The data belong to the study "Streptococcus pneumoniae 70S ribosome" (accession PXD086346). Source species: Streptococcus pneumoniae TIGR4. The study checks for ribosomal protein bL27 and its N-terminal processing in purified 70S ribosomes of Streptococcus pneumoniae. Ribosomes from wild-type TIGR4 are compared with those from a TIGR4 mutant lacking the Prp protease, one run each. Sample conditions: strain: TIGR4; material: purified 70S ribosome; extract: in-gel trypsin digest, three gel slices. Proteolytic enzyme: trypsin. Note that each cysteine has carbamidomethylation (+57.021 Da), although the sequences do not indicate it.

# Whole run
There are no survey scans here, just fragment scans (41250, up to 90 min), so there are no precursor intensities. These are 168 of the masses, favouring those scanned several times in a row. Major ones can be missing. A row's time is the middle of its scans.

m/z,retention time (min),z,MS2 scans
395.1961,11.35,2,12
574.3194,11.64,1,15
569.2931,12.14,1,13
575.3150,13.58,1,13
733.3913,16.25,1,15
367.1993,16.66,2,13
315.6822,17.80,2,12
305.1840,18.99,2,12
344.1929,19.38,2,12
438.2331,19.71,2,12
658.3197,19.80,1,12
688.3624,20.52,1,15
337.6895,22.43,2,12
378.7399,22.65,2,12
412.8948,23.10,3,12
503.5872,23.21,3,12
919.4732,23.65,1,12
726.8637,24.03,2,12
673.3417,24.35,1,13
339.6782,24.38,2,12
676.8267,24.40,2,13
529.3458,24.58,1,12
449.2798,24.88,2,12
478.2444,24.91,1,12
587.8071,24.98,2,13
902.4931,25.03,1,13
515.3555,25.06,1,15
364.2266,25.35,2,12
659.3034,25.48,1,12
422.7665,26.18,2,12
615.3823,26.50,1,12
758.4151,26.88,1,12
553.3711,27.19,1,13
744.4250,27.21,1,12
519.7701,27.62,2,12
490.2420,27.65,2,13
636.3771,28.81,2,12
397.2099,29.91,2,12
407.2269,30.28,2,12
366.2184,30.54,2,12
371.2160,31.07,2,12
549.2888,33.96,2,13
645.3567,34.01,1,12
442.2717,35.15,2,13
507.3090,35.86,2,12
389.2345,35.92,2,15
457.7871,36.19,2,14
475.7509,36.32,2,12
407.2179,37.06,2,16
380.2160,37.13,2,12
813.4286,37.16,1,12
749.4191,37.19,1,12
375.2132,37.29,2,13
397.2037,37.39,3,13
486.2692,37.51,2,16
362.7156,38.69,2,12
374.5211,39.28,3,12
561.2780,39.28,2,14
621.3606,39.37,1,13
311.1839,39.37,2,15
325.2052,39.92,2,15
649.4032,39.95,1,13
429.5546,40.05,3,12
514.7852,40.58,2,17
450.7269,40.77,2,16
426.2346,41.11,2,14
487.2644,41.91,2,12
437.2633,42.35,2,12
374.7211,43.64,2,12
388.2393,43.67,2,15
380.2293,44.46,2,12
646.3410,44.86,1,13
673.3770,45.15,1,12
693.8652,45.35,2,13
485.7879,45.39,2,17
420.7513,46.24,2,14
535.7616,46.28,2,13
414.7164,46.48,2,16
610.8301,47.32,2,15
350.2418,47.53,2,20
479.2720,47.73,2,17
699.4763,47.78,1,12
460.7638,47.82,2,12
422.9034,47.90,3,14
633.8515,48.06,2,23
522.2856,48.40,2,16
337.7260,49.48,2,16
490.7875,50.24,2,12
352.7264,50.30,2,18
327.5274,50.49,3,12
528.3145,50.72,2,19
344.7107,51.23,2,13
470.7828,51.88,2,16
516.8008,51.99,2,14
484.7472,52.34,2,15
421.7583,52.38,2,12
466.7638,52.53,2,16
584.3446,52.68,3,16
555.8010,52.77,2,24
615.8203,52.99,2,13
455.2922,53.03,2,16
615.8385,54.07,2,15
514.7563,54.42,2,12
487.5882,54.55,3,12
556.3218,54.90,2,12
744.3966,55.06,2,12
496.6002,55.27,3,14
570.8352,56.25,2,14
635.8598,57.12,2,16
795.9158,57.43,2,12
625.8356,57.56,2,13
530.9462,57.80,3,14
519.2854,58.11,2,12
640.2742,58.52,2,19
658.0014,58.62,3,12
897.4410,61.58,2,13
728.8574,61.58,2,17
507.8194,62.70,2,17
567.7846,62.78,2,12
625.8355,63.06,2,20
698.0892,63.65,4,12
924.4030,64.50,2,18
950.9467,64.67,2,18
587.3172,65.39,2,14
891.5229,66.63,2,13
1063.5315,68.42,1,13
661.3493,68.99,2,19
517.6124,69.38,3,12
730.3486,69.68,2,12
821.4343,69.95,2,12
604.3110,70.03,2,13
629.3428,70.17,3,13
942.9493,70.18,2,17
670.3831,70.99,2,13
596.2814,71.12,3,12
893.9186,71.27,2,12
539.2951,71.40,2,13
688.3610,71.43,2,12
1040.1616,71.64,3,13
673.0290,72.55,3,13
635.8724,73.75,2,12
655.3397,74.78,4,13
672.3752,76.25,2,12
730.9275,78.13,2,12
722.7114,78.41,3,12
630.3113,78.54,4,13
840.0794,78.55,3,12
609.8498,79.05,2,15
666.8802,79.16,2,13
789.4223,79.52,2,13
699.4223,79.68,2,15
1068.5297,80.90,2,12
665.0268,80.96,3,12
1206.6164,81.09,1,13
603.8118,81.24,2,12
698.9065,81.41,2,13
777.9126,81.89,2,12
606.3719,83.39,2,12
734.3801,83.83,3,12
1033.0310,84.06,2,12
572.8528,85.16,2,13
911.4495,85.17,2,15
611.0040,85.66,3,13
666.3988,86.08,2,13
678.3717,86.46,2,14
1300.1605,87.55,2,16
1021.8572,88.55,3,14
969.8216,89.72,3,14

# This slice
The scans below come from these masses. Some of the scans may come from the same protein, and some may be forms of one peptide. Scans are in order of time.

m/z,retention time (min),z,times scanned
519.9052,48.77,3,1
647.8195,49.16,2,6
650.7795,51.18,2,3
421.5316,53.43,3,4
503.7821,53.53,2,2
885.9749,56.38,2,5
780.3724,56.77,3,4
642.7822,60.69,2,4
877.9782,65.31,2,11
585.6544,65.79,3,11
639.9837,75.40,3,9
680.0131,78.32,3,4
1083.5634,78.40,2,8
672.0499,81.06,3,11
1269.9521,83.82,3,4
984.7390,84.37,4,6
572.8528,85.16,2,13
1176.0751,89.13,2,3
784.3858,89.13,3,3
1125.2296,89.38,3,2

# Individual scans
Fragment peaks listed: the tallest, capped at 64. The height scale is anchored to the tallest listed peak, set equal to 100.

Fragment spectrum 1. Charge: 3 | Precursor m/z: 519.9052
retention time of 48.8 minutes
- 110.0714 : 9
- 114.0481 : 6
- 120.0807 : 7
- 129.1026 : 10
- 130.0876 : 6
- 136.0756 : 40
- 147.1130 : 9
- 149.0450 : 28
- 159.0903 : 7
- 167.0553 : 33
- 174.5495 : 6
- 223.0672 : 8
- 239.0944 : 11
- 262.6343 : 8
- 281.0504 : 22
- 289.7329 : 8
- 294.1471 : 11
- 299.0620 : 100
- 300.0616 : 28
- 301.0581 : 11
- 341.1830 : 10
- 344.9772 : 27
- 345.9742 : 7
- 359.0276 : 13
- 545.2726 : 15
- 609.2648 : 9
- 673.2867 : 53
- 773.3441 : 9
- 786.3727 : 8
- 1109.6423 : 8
Call: TREGNDLYWEM[Oxidation]K - 0.90
Marked peaks: 129.1026 -> y1-18, 130.0876 -> y1-17, 136.0756 -> immonium Y, 147.1130 -> y1, 159.0903 -> immonium W, 294.1471 -> y2, 545.2726 -> y4-64, 609.2648 -> y4, 673.2867 -> b6, 786.3727 -> b7

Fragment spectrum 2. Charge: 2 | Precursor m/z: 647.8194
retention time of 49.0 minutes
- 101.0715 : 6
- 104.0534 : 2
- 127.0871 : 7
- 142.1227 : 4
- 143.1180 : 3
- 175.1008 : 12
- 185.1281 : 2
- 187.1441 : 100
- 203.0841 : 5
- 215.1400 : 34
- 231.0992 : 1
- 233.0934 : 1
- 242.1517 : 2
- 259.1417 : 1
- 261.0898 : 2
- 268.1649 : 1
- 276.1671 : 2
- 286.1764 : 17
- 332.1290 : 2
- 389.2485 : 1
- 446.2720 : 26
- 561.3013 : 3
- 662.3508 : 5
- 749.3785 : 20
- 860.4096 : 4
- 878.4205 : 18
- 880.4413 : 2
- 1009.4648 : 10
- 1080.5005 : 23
Call: TIAMESTDGLTR - 0.99
Marked peaks: 104.0534 -> immonium M, 185.1281 -> IA internal, 187.1441 -> a2, 203.0841 -> AM internal, 215.1400 -> b2, 233.0934 -> ME-28 internal, 259.1417 -> y2-17, 261.0898 -> ME internal, 268.1649 -> b3-18, 276.1671 -> y2, 286.1764 -> b3, 332.1290 -> AME internal, 389.2485 -> y3, 446.2720 -> y4, 561.3013 -> y5, 662.3508 -> y6, 749.3785 -> y7, 860.4096 -> y8-18, 878.4205 -> y8, 1009.4648 -> y9, 1080.5005 -> y10

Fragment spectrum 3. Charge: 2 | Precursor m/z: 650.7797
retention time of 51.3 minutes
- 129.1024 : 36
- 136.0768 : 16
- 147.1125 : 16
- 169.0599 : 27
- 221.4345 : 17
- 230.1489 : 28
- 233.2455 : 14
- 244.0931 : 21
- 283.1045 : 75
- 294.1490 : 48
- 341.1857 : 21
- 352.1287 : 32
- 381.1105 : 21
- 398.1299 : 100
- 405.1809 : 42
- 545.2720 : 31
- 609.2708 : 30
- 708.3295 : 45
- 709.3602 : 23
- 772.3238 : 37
Compared with scan 1, the neutral mass is about 257.15 Da lighter. Shared peaks include that scan's y1, y2 and y4.
Call: EGNDLYWEM[Oxidation]K - 0.90
Marked peaks: 129.1024 -> y1-18, 136.0768 -> immonium Y, 147.1125 -> y1, 169.0599 -> b2-18, 230.1489 -> y2-64, 283.1045 -> b3-18, 294.1490 -> y2, 398.1299 -> b4-18, 405.1809 -> y3-18, 545.2720 -> y4-64, 609.2708 -> y4, 772.3238 -> y5

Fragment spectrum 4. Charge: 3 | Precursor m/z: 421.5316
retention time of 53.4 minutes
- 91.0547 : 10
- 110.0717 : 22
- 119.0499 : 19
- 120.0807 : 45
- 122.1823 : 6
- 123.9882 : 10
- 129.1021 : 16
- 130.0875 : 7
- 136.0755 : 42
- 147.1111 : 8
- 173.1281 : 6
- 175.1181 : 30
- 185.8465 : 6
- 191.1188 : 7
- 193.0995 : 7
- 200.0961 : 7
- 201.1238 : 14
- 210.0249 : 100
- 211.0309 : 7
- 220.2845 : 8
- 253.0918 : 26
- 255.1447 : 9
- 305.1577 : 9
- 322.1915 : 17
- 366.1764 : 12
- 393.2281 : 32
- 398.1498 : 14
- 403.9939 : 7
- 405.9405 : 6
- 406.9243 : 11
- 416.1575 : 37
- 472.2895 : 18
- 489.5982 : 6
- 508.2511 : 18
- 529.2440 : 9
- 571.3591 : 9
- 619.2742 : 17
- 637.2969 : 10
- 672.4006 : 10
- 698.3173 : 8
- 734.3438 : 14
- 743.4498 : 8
Call: YDHLPEDAFR - 0.99
Marked peaks: 110.0717 -> immonium H, 120.0807 -> immonium F, 136.0755 -> immonium Y, 175.1181 -> y1, 253.0918 -> DH internal, 305.1577 -> y2-17, 322.1915 -> y2, 366.1764 -> DHL internal, 393.2281 -> y3, 398.1498 -> b3-18, 416.1575 -> b3, 508.2511 -> y4, 529.2440 -> b4, 619.2742 -> y5-18, 637.2969 -> y5, 734.3438 -> y6

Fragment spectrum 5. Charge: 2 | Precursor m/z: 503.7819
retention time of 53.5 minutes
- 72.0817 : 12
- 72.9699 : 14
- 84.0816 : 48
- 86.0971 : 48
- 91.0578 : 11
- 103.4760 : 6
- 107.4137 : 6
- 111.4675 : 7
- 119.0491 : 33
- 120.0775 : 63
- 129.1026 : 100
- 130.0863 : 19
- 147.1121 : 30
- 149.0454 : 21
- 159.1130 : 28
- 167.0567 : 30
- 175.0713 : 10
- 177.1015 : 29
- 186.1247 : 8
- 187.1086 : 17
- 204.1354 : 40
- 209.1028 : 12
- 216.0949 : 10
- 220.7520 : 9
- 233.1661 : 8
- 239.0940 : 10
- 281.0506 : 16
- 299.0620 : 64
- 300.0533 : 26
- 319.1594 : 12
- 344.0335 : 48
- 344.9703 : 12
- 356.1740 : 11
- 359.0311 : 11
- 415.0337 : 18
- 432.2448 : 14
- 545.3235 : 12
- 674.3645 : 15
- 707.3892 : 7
Call: GFKEILDGK - 0.99
Marked peaks: 84.0816 -> immonium K-17, 86.0971 -> immonium L/I, 120.0775 -> immonium F, 129.1026 -> y1-18, 130.0863 -> y1-17, 147.1121 -> y1, 177.1015 -> a2, 186.1247 -> y2-18, 187.1086 -> y2-17, 204.1354 -> y2, 319.1594 -> y3, 432.2448 -> y4, 545.3235 -> y5, 674.3645 -> y6

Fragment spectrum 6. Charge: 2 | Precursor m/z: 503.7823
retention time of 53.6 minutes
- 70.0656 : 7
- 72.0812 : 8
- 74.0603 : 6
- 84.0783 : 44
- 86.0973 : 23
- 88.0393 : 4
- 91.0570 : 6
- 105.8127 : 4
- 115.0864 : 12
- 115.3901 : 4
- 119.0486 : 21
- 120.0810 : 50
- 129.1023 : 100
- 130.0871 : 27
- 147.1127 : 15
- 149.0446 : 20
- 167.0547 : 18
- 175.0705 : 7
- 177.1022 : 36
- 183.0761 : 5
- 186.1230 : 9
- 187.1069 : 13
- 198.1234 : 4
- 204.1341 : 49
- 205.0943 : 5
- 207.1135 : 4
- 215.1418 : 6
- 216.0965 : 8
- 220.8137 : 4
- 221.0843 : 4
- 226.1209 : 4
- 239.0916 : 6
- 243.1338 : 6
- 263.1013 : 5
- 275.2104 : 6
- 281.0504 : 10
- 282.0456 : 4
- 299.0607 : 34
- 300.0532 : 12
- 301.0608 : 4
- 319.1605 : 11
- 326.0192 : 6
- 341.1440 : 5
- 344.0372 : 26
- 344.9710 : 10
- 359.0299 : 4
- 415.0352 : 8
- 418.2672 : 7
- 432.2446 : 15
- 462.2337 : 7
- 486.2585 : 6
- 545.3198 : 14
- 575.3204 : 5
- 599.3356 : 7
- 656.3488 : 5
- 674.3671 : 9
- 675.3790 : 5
The same precursor as scan 5 and at about the same time. The peaks in common include that scan's y1, y2, y3, y4 and y6.
Call: GFKEILDGK - 0.99
Marked peaks: 86.0973 -> immonium L/I, 88.0393 -> immonium D, 120.0810 -> immonium F, 129.1023 -> y1-18, 130.0871 -> y1-17, 147.1127 -> y1, 177.1022 -> a2, 186.1230 -> y2-18, 187.1069 -> y2-17, 204.1341 -> y2, 205.0943 -> b2, 319.1605 -> y3, 432.2446 -> y4, 462.2337 -> b4, 575.3204 -> b5, 674.3671 -> y6

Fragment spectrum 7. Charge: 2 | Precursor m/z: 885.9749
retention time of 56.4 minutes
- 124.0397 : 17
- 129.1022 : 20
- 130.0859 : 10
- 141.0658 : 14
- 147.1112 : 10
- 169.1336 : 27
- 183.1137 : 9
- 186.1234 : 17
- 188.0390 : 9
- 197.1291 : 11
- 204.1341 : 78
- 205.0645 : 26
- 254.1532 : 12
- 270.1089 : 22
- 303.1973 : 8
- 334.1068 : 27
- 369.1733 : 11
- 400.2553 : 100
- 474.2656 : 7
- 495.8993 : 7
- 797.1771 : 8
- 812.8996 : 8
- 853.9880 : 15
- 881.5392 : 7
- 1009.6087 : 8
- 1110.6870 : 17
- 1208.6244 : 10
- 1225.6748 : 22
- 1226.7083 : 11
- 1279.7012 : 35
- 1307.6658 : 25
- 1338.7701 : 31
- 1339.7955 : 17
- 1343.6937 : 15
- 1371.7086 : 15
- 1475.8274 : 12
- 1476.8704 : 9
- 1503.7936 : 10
Call: GM[Oxidation]EVLDTGRPISVPVGK - 0.99
Marked peaks: 129.1022 -> y1-18, 130.0859 -> y1-17, 141.0658 -> b2-64, 147.1112 -> y1, 169.1336 -> VP-28 internal, 186.1234 -> y2-18, 197.1291 -> VP internal, 204.1341 -> y2, 205.0645 -> b2, 270.1089 -> b3-64, 303.1973 -> y3, 334.1068 -> b3, 369.1733 -> b4-64, 400.2553 -> y4, 1009.6087 -> y10, 1208.6244 -> b12-64, 1225.6748 -> y12, 1338.7701 -> y13, 1343.6937 -> a13, 1371.7086 -> b13

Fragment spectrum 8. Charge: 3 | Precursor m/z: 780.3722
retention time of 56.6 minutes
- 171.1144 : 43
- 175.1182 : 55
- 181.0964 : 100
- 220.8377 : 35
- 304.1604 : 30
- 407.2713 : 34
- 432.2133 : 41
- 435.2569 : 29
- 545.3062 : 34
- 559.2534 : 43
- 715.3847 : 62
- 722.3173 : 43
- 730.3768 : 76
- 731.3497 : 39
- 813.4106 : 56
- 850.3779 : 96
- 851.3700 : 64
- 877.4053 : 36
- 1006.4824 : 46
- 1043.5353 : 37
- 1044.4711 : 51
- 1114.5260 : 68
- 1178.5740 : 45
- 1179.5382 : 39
Call: M[Oxidation]PSAVGYQPTLATEM[Oxidation]GQLQER - 0.90
Marked peaks: 175.1182 -> y1, 181.0964 -> b2-64, 304.1604 -> y2, 432.2133 -> y3, 545.3062 -> y4, 559.2534 -> b6, 722.3173 -> b7, 730.3768 -> y6, 850.3779 -> b8, 877.4053 -> y7

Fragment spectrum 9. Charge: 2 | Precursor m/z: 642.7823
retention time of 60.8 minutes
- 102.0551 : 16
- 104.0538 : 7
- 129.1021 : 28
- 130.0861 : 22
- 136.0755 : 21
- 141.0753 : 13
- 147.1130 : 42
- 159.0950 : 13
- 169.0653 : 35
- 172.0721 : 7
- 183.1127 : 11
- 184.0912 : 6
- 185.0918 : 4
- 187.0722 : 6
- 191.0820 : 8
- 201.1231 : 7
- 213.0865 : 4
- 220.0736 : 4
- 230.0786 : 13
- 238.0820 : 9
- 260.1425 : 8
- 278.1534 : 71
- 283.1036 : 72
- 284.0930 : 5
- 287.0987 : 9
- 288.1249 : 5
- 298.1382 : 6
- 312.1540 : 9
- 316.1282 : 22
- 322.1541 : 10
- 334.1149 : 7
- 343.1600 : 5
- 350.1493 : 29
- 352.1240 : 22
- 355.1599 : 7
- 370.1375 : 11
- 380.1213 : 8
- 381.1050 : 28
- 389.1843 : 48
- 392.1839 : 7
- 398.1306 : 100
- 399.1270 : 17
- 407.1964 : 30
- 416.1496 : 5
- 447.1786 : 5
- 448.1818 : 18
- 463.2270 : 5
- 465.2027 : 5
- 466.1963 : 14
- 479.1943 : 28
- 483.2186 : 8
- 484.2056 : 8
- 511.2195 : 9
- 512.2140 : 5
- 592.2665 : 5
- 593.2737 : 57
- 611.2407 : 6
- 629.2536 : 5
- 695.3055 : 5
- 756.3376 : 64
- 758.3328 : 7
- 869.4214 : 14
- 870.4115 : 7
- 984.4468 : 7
Relative to scan 3, the neutral mass is about 15.99 Da lighter. Recurring here: that scan's y1. Moved by the same mass: scan 3's y2 to 278.1534, y4 to 593.2737, y5 to 756.3376.
Call: EGNDLYWEMK - 0.99
Marked peaks: 102.0551 -> a1, 104.0538 -> immonium M, 129.1021 -> y1-18, 130.0861 -> y1-17, 136.0755 -> immonium Y, 147.1130 -> y1, 172.0721 -> GN internal, 187.0722 -> b2, 230.0786 -> ND internal, 260.1425 -> y2-18, 278.1534 -> y2, 283.1036 -> b3-18, 287.0987 -> GND internal, 316.1282 -> WE internal, 322.1541 -> YW-28 internal, 343.1600 -> NDL internal, 350.1493 -> YW internal, 389.1843 -> y3-18, 392.1839 -> DLY internal, 398.1306 -> b4-18, 407.1964 -> y3, 479.1943 -> YWE internal, 511.2195 -> b5-18, 593.2737 -> y4, 756.3376 -> y5, 869.4214 -> y6, 984.4468 -> y7

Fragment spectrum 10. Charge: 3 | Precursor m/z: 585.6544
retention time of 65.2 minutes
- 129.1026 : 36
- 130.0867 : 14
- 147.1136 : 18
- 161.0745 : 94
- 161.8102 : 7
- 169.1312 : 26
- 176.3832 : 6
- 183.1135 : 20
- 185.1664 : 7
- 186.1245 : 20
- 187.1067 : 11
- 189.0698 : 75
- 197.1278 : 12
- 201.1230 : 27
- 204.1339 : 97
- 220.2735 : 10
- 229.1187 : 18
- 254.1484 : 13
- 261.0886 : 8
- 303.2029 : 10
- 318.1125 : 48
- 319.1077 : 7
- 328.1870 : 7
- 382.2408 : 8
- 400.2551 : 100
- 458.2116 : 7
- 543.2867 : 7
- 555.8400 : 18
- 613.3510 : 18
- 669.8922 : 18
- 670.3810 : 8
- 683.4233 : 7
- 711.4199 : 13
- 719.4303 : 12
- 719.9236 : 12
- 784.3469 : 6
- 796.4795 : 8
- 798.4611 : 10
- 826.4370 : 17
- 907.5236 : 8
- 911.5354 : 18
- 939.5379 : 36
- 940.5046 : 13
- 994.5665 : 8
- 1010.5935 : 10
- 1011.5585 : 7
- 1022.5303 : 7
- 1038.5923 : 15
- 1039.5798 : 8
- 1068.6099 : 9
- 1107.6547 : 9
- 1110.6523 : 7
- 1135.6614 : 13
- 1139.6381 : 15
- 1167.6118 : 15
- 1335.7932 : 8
Compared with scan 7, this peptide measures about 15.99 Da lighter. The peaks in common include scan 7's y1, y2, y3 and y4. Shifted by that mass: scan 7's b2 to 189.0698, b3 to 318.1125.
Call: GMEVLDTGRPISVPVGK - 0.99
Marked peaks: 129.1026 -> y1-18, 130.0867 -> y1-17, 147.1136 -> y1, 161.0745 -> a2, 183.1135 -> IS-18 internal, 186.1245 -> y2-18, 187.1067 -> y2-17, 189.0698 -> b2, 197.1278 -> VP internal, 201.1230 -> IS internal, 204.1339 -> y2, 229.1187 -> EV internal, 254.1484 -> PVG internal, 261.0886 -> ME internal, 303.2029 -> y3, 318.1125 -> b3, 328.1870 -> VLD internal, 400.2551 -> y4, 555.8400 -> y11(2+), 613.3510 -> y12(2+), 669.8922 -> y13(2+), 719.4303 -> y14(2+), 796.4795 -> y8, 1110.6523 -> y11

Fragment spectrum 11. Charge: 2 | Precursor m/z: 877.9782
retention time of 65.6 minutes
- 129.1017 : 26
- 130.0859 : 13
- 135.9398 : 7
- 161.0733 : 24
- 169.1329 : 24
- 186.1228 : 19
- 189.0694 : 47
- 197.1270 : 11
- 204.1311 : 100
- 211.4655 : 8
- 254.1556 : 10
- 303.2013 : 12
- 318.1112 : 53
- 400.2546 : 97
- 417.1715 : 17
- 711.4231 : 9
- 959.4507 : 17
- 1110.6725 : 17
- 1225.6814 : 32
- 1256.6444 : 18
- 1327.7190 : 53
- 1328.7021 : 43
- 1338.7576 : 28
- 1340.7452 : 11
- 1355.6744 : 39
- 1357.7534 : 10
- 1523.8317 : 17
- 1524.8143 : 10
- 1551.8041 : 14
The same neutral mass as scan 10, at another charge and at about the same time. The peaks in common include scan 10's b2, b3, y2, y3, y4 and y11.
Call: GMEVLDTGRPISVPVGK - 0.99
Marked peaks: 129.1017 -> y1-18, 130.0859 -> y1-17, 161.0733 -> a2, 169.1329 -> VP-28 internal, 186.1228 -> y2-18, 189.0694 -> b2, 197.1270 -> VP internal, 204.1311 -> y2, 303.2013 -> y3, 318.1112 -> b3, 400.2546 -> y4, 417.1715 -> b4, 959.4507 -> b9, 1110.6725 -> y11, 1225.6814 -> y12, 1256.6444 -> b12, 1338.7576 -> y13, 1355.6744 -> b13, 1551.8041 -> b15

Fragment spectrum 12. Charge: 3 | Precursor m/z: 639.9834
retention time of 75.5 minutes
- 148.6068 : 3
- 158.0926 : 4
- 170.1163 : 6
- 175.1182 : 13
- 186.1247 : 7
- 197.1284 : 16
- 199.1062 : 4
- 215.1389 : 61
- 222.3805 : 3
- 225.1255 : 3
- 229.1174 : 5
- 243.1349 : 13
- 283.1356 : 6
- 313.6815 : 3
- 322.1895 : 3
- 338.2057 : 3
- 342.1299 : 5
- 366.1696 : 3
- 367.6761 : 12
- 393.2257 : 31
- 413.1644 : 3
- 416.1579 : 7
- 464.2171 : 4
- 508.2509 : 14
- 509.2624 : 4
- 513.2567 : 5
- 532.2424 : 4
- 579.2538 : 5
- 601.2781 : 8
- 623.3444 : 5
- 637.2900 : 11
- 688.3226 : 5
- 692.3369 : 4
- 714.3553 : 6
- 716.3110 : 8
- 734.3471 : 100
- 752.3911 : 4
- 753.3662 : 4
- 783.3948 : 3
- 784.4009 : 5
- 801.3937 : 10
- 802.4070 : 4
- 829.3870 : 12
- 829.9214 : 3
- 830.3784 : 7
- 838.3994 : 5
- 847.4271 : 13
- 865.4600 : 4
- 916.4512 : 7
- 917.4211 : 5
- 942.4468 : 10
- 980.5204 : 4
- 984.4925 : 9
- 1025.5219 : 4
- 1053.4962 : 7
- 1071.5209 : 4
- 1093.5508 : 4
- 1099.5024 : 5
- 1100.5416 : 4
Against scan 4, this peptide measures about 655.36 Da heavier. The peaks in common include that scan's y1, y2, y3, y4, y5 and y6. Moved by the same mass: scan 4's b3 to 1071.5209 (b9 here).
Call: EILDGKYDHLPEDAFR - 0.99
Marked peaks: 158.0926 -> y1-17, 175.1182 -> y1, 186.1247 -> GK internal, 215.1389 -> a2, 225.1255 -> b2-18, 229.1174 -> LD internal, 243.1349 -> b2, 322.1895 -> y2, 338.2057 -> b3-18, 342.1299 -> PED internal, 367.6761 -> y6(2+), 393.2257 -> y3, 413.1644 -> PEDA internal, 416.1579 -> YDH internal, 464.2171 -> DGKY internal, 508.2509 -> y4, 637.2900 -> y5, 734.3471 -> y6, 802.4070 -> b7-17, 829.3870 -> y14-18(2+), 838.3994 -> y14(2+), 847.4271 -> y7, 916.4512 -> b8-18, 917.4211 -> b8-17, 984.4925 -> y8, 1053.4962 -> b9-18, 1071.5209 -> b9, 1099.5024 -> y9

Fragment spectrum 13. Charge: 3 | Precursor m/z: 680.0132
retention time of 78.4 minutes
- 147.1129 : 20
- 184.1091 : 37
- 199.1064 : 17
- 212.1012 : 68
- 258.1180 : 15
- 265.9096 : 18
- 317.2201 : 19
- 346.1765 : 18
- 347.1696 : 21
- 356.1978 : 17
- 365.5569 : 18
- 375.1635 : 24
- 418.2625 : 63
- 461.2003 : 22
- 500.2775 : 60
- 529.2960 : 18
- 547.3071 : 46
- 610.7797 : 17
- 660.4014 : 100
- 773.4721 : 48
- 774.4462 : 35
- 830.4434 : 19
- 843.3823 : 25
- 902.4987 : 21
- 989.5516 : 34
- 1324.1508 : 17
Call: APTFDELSTSSEILETGIK - 0.90
Marked peaks: 147.1129 -> y1, 199.1064 -> PT internal, 317.2201 -> y3, 346.1765 -> PTF internal, 418.2625 -> y4, 461.2003 -> PTFD internal, 529.2960 -> y5-18, 547.3071 -> y5, 660.4014 -> y6, 773.4721 -> y7, 843.3823 -> b8-18, 989.5516 -> y9

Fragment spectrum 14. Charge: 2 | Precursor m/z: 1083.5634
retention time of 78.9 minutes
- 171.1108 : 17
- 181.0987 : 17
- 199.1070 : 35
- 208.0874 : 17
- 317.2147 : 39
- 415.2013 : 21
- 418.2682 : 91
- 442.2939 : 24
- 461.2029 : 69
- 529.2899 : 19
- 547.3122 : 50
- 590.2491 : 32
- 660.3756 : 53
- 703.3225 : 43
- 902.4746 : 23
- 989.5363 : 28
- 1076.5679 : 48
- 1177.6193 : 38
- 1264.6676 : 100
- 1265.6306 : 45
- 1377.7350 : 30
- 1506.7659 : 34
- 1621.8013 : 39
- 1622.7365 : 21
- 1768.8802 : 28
Relative to scan 13, this peptide measures about 128.09 Da heavier. Shared peaks include scan 13's y3, y4, y5 and y9.
Call: KAPTFDELSTSSEILETGIK - 0.99
Marked peaks: 171.1108 -> GI internal, 199.1070 -> PT internal, 317.2147 -> y3, 418.2682 -> y4, 529.2899 -> y5-18, 547.3122 -> y5, 660.3756 -> y6, 703.3225 -> PTFDEL internal, 902.4746 -> b8, 989.5363 -> y9, 1076.5679 -> y10, 1177.6193 -> y11, 1264.6676 -> y12, 1377.7350 -> y13, 1506.7659 -> y14, 1621.8013 -> y15, 1768.8802 -> y16

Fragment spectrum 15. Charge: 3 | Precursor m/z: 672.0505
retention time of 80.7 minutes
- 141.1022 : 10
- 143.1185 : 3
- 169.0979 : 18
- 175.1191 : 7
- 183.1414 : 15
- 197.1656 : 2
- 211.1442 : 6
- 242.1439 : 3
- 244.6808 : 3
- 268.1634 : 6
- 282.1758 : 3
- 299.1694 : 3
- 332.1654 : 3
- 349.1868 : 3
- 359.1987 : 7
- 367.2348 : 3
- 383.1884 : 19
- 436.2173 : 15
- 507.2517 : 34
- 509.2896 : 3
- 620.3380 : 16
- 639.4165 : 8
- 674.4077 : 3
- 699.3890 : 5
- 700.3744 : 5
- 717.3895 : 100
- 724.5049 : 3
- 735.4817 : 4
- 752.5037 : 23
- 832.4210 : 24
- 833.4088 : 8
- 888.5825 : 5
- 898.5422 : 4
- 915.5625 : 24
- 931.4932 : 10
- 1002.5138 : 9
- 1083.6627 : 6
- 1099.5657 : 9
Call: KLVQLGIYPAVDPLASSSR - 0.99
Marked peaks: 141.1022 -> PA-28 internal, 169.0979 -> PA internal, 175.1191 -> y1, 211.1442 -> PL internal, 268.1634 -> PAV internal, 299.1694 -> QLG internal, 349.1868 -> y3, 359.1987 -> y7(2+), 436.2173 -> y4, 507.2517 -> y5, 620.3380 -> y6, 639.4165 -> b6, 699.3890 -> y7-18, 700.3744 -> y7-17, 717.3895 -> y7, 724.5049 -> a7, 735.4817 -> b7-17, 752.5037 -> b7, 832.4210 -> y8, 898.5422 -> b8-17, 915.5625 -> b8, 931.4932 -> y9, 1002.5138 -> y10, 1083.6627 -> b10, 1099.5657 -> y11

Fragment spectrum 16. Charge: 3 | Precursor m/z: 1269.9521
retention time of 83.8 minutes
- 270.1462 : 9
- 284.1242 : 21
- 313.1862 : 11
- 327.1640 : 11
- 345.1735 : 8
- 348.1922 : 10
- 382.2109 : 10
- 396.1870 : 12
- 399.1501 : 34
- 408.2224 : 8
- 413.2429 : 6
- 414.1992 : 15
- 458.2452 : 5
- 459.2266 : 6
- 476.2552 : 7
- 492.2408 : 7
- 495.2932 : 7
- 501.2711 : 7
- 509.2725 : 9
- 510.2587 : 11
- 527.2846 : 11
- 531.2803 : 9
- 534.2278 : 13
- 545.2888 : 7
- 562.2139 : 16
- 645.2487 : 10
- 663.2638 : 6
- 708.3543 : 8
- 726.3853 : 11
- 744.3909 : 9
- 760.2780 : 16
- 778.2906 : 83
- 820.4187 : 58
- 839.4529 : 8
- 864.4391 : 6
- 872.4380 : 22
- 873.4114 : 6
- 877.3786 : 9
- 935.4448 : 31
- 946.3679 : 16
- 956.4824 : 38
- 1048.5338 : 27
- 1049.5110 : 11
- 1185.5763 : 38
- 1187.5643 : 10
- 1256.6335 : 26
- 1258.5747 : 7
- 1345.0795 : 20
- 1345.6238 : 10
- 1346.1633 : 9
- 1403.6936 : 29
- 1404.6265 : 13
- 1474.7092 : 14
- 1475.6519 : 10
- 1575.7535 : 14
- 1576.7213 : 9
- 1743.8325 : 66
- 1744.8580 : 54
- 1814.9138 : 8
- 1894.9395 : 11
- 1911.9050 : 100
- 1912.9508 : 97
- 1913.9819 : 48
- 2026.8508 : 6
Call: GSVTSIQAIYVPADDYTDPAPATAFAHLDSTTNLER - 0.90
Marked peaks: 270.1462 -> PAT internal, 284.1242 -> PAD internal, 313.1862 -> IQA internal, 327.1640 -> b4-18, 345.1735 -> b4, 348.1922 -> AIY internal, 399.1501 -> PADD internal, 414.1992 -> b5-18, 459.2266 -> y8-18(2+), 509.2725 -> PAPATA internal, 527.2846 -> b6-18, 531.2803 -> y4, 545.2888 -> b6, 562.2139 -> PADDY internal, 663.2638 -> PADDYT internal, 726.3853 -> b8-18, 744.3909 -> b8, 820.4187 -> y7, 839.4529 -> b9-18, 872.4380 -> y16(2+), 935.4448 -> y8, 956.4824 -> y18(2+), 1048.5338 -> y9, 1185.5763 -> y10, 1256.6335 -> y11, 1403.6936 -> y12, 1474.7092 -> y13, 1575.7535 -> y14, 1743.8325 -> y16, 1814.9138 -> y17, 1894.9395 -> y18-17

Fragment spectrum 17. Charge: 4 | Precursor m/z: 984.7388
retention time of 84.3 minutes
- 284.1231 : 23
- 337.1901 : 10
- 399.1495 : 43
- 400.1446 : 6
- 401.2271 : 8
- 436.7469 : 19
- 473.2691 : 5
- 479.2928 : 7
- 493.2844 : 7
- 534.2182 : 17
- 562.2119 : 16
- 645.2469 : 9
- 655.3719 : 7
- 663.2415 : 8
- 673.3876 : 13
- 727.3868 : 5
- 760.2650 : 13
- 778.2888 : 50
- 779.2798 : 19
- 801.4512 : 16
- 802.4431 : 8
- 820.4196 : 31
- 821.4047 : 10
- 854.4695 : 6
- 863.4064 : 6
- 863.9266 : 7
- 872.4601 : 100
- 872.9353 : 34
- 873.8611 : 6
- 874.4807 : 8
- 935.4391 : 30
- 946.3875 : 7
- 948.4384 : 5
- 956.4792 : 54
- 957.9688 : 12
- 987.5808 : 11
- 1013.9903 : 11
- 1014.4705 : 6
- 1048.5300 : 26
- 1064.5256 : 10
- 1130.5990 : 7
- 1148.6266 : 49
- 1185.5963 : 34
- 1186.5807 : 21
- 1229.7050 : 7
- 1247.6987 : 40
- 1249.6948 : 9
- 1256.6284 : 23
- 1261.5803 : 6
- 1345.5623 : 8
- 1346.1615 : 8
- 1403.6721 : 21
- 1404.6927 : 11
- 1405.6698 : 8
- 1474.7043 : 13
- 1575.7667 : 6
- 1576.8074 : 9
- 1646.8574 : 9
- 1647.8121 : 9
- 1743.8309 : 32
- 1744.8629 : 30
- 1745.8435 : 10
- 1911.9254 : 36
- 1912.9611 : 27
Against scan 16, this peptide measures about 128.09 Da heavier. Shared peaks include scan 16's y8, y9, y10, y11, y12, y13, y14 and y18(2+). Shifted by that mass: scan 16's b4 to 473.2691 (b5 here), b6 to 673.3876 (b7 here).
Call: KGSVTSIQAIYVPADDYTDPAPATAFAHLDSTTNLER - 0.99
Marked peaks: 284.1231 -> PAD internal, 399.1495 -> PADD internal, 401.2271 -> b8(2+), 436.7469 -> b9(2+), 473.2691 -> b5, 493.2844 -> b10(2+), 562.2119 -> PADDY internal, 655.3719 -> b7-18, 673.3876 -> b7, 801.4512 -> b8, 820.4196 -> y7, 854.4695 -> b9-18, 863.9266 -> y16-17(2+), 935.4391 -> y8, 956.4792 -> y18(2+), 1013.9903 -> y19(2+), 1048.5300 -> y9, 1064.5256 -> y20(2+), 1130.5990 -> b11-18, 1148.6266 -> b11, 1185.5963 -> y10, 1229.7050 -> b12-18, 1247.6987 -> b12, 1256.6284 -> y11, 1403.6721 -> y12, 1474.7043 -> y13, 1575.7667 -> y14, 1911.9254 -> y18

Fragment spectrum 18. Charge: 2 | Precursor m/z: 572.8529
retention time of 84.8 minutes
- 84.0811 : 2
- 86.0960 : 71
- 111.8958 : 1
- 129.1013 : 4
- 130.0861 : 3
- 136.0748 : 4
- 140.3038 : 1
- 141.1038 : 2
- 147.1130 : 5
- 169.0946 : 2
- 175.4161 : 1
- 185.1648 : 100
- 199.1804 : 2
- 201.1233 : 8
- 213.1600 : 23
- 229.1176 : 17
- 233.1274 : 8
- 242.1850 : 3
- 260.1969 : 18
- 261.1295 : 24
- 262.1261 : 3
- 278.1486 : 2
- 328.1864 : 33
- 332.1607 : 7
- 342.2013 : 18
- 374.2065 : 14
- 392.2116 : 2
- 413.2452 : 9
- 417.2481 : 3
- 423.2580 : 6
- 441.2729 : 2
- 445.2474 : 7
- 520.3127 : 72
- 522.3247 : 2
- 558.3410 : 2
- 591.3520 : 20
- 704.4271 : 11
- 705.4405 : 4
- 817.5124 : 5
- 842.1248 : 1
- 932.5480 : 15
Call: VIDLLAPYLK - 0.99
Marked peaks: 84.0811 -> immonium K-17, 86.0960 -> immonium L/I, 129.1013 -> y1-18, 130.0861 -> y1-17, 136.0748 -> immonium Y, 147.1130 -> y1, 185.1648 -> a2, 201.1233 -> ID-28 internal, 213.1600 -> b2, 229.1176 -> ID internal, 242.1850 -> y2-18, 260.1969 -> y2, 328.1864 -> b3, 332.1607 -> APY internal, 342.2013 -> IDL internal, 374.2065 -> PYL internal, 423.2580 -> y3, 441.2729 -> b4, 445.2474 -> LAPY internal, 520.3127 -> y4, 591.3520 -> y5, 704.4271 -> y6, 817.5124 -> y7, 932.5480 -> y8

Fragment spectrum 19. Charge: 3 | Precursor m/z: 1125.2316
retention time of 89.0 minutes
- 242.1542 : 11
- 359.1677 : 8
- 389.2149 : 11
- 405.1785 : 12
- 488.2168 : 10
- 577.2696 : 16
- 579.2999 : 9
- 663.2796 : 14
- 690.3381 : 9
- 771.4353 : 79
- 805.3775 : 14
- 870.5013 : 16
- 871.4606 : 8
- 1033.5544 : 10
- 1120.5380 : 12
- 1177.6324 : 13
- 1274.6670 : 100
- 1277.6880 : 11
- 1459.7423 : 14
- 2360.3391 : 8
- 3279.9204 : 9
Call: IQFFLSQNFNVAEQFTGQPGSYVPVAETVR - 0.90
Marked peaks: 242.1542 -> b2, 389.2149 -> b3, 771.4353 -> y7, 870.5013 -> y8, 1033.5544 -> y9, 1177.6324 -> y11, 1274.6670 -> y12, 1459.7423 -> y14

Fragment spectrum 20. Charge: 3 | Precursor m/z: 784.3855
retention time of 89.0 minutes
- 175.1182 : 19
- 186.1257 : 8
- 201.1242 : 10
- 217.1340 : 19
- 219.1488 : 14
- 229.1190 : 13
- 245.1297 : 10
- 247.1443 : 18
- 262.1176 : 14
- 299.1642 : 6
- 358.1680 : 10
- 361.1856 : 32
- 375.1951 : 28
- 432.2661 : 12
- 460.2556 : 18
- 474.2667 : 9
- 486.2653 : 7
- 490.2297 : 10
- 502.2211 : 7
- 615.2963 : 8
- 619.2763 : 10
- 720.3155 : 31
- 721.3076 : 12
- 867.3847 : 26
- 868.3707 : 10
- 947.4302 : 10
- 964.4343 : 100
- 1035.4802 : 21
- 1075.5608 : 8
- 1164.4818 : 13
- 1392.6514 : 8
Call: VFNVLGDTIDLEAPFTEDAER - 0.99
Marked peaks: 175.1182 -> y1, 201.1242 -> ID-28 internal, 217.1340 -> PF-28 internal, 219.1488 -> a2, 229.1190 -> ID internal, 245.1297 -> PF internal, 247.1443 -> b2, 262.1176 -> FN internal, 358.1680 -> y3-17, 361.1856 -> b3, 375.1951 -> y3, 460.2556 -> b4, 490.2297 -> y4, 619.2763 -> y5, 720.3155 -> y6, 867.3847 -> y7, 964.4343 -> y8, 1035.4802 -> y9, 1392.6514 -> y12

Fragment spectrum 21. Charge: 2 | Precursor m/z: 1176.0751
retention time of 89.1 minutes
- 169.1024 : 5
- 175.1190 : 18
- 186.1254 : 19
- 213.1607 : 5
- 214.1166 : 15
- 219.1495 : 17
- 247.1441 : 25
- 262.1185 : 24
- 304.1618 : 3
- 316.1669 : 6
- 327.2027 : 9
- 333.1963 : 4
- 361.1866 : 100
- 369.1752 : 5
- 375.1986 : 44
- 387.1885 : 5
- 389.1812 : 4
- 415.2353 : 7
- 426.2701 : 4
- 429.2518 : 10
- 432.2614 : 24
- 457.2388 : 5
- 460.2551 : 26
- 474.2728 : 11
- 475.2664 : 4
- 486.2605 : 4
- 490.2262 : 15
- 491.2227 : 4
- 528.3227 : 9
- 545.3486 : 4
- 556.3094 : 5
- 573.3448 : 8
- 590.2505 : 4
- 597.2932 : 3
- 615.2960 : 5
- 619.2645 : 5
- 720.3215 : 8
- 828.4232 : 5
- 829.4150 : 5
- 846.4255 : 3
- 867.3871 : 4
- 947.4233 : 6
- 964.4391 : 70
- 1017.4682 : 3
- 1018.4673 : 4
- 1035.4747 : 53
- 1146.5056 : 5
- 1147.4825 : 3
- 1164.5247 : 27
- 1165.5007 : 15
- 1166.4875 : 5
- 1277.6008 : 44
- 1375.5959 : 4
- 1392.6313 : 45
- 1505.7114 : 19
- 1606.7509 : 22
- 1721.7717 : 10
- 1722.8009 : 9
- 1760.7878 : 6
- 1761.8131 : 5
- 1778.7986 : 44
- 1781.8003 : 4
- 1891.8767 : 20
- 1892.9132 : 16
The same neutral mass as scan 20, in a different charge state and at about the same time. Recurring here: scan 20's y3, y4, y5, y6, y7, y8, y9 and y12.
Call: VFNVLGDTIDLEAPFTEDAER - 0.99
Marked peaks: 175.1190 -> y1, 186.1254 -> NV-28 internal, 213.1607 -> VL internal, 214.1166 -> NV internal, 219.1495 -> a2, 247.1441 -> b2, 262.1185 -> FN internal, 304.1618 -> y2, 316.1669 -> APF internal, 327.2027 -> NVL internal, 333.1963 -> a3, 361.1866 -> b3, 375.1986 -> y3, 387.1885 -> LGDT internal, 432.2614 -> a4, 460.2551 -> b4, 474.2728 -> FNVL internal, 490.2262 -> y4, 545.3486 -> a5, 556.3094 -> b5-17, 573.3448 -> b5, 619.2645 -> y5, 720.3215 -> y6, 828.4232 -> b8-18, 829.4150 -> b8-17, 846.4255 -> b8, 867.3871 -> y7, 947.4233 -> y8-17, 964.4391 -> y8, 1017.4682 -> y9-18, 1035.4747 -> y9, 1146.5056 -> y10-18, 1147.4825 -> y10-17, 1164.5247 -> y10, 1277.6008 -> y11, 1375.5959 -> y12-17, 1392.6313 -> y12, 1505.7114 -> y13, 1606.7509 -> y14, 1721.7717 -> y15, 1760.7878 -> y16-18, 1778.7986 -> y16, 1891.8767 -> y17

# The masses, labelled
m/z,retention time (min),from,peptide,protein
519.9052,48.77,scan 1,TREGNDLYWEM[Oxidation]K,atpD
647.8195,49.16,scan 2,TIAMESTDGLTR,atpD
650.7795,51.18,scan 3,EGNDLYWEM[Oxidation]K,atpD
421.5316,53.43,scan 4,YDHLPEDAFR,atpD
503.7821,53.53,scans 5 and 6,GFKEILDGK,atpD
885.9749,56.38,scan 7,GM[Oxidation]EVLDTGRPISVPVGK,atpD
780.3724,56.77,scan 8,M[Oxidation]PSAVGYQPTLATEM[Oxidation]GQLQER,atpD
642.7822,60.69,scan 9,EGNDLYWEMK,atpD
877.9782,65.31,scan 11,GMEVLDTGRPISVPVGK,atpD
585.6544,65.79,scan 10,GMEVLDTGRPISVPVGK,atpD
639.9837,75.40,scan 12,EILDGKYDHLPEDAFR,atpD
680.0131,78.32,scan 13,APTFDELSTSSEILETGIK,atpD
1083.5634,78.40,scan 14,KAPTFDELSTSSEILETGIK,atpD
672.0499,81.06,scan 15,KLVQLGIYPAVDPLASSSR,atpD
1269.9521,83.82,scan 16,GSVTSIQAIYVPADDYTDPAPATAFAHLDSTTNLER,atpD
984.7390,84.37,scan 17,KGSVTSIQAIYVPADDYTDPAPATAFAHLDSTTNLER,atpD
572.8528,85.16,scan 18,VIDLLAPYLK,atpD
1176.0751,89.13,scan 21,VFNVLGDTIDLEAPFTEDAER,atpD
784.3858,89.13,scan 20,VFNVLGDTIDLEAPFTEDAER,atpD
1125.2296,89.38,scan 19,IQFFLSQNFNVAEQFTGQPGSYVPVAETVR,atpD

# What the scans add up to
- Scans 1, 2, 3, 4, 5, 6, 7, 8, 9, 10, 11, 12, 13, 14, 15, 16, 17, 18, 19, 20 and 21: 16 peptides of ATP synthase subunit beta (atpD, Q97PT6). These scans cover residues 58-86, 92-112, 118-147, 189-200, 268-288, 294-349 and 403-451 of its 468 residues.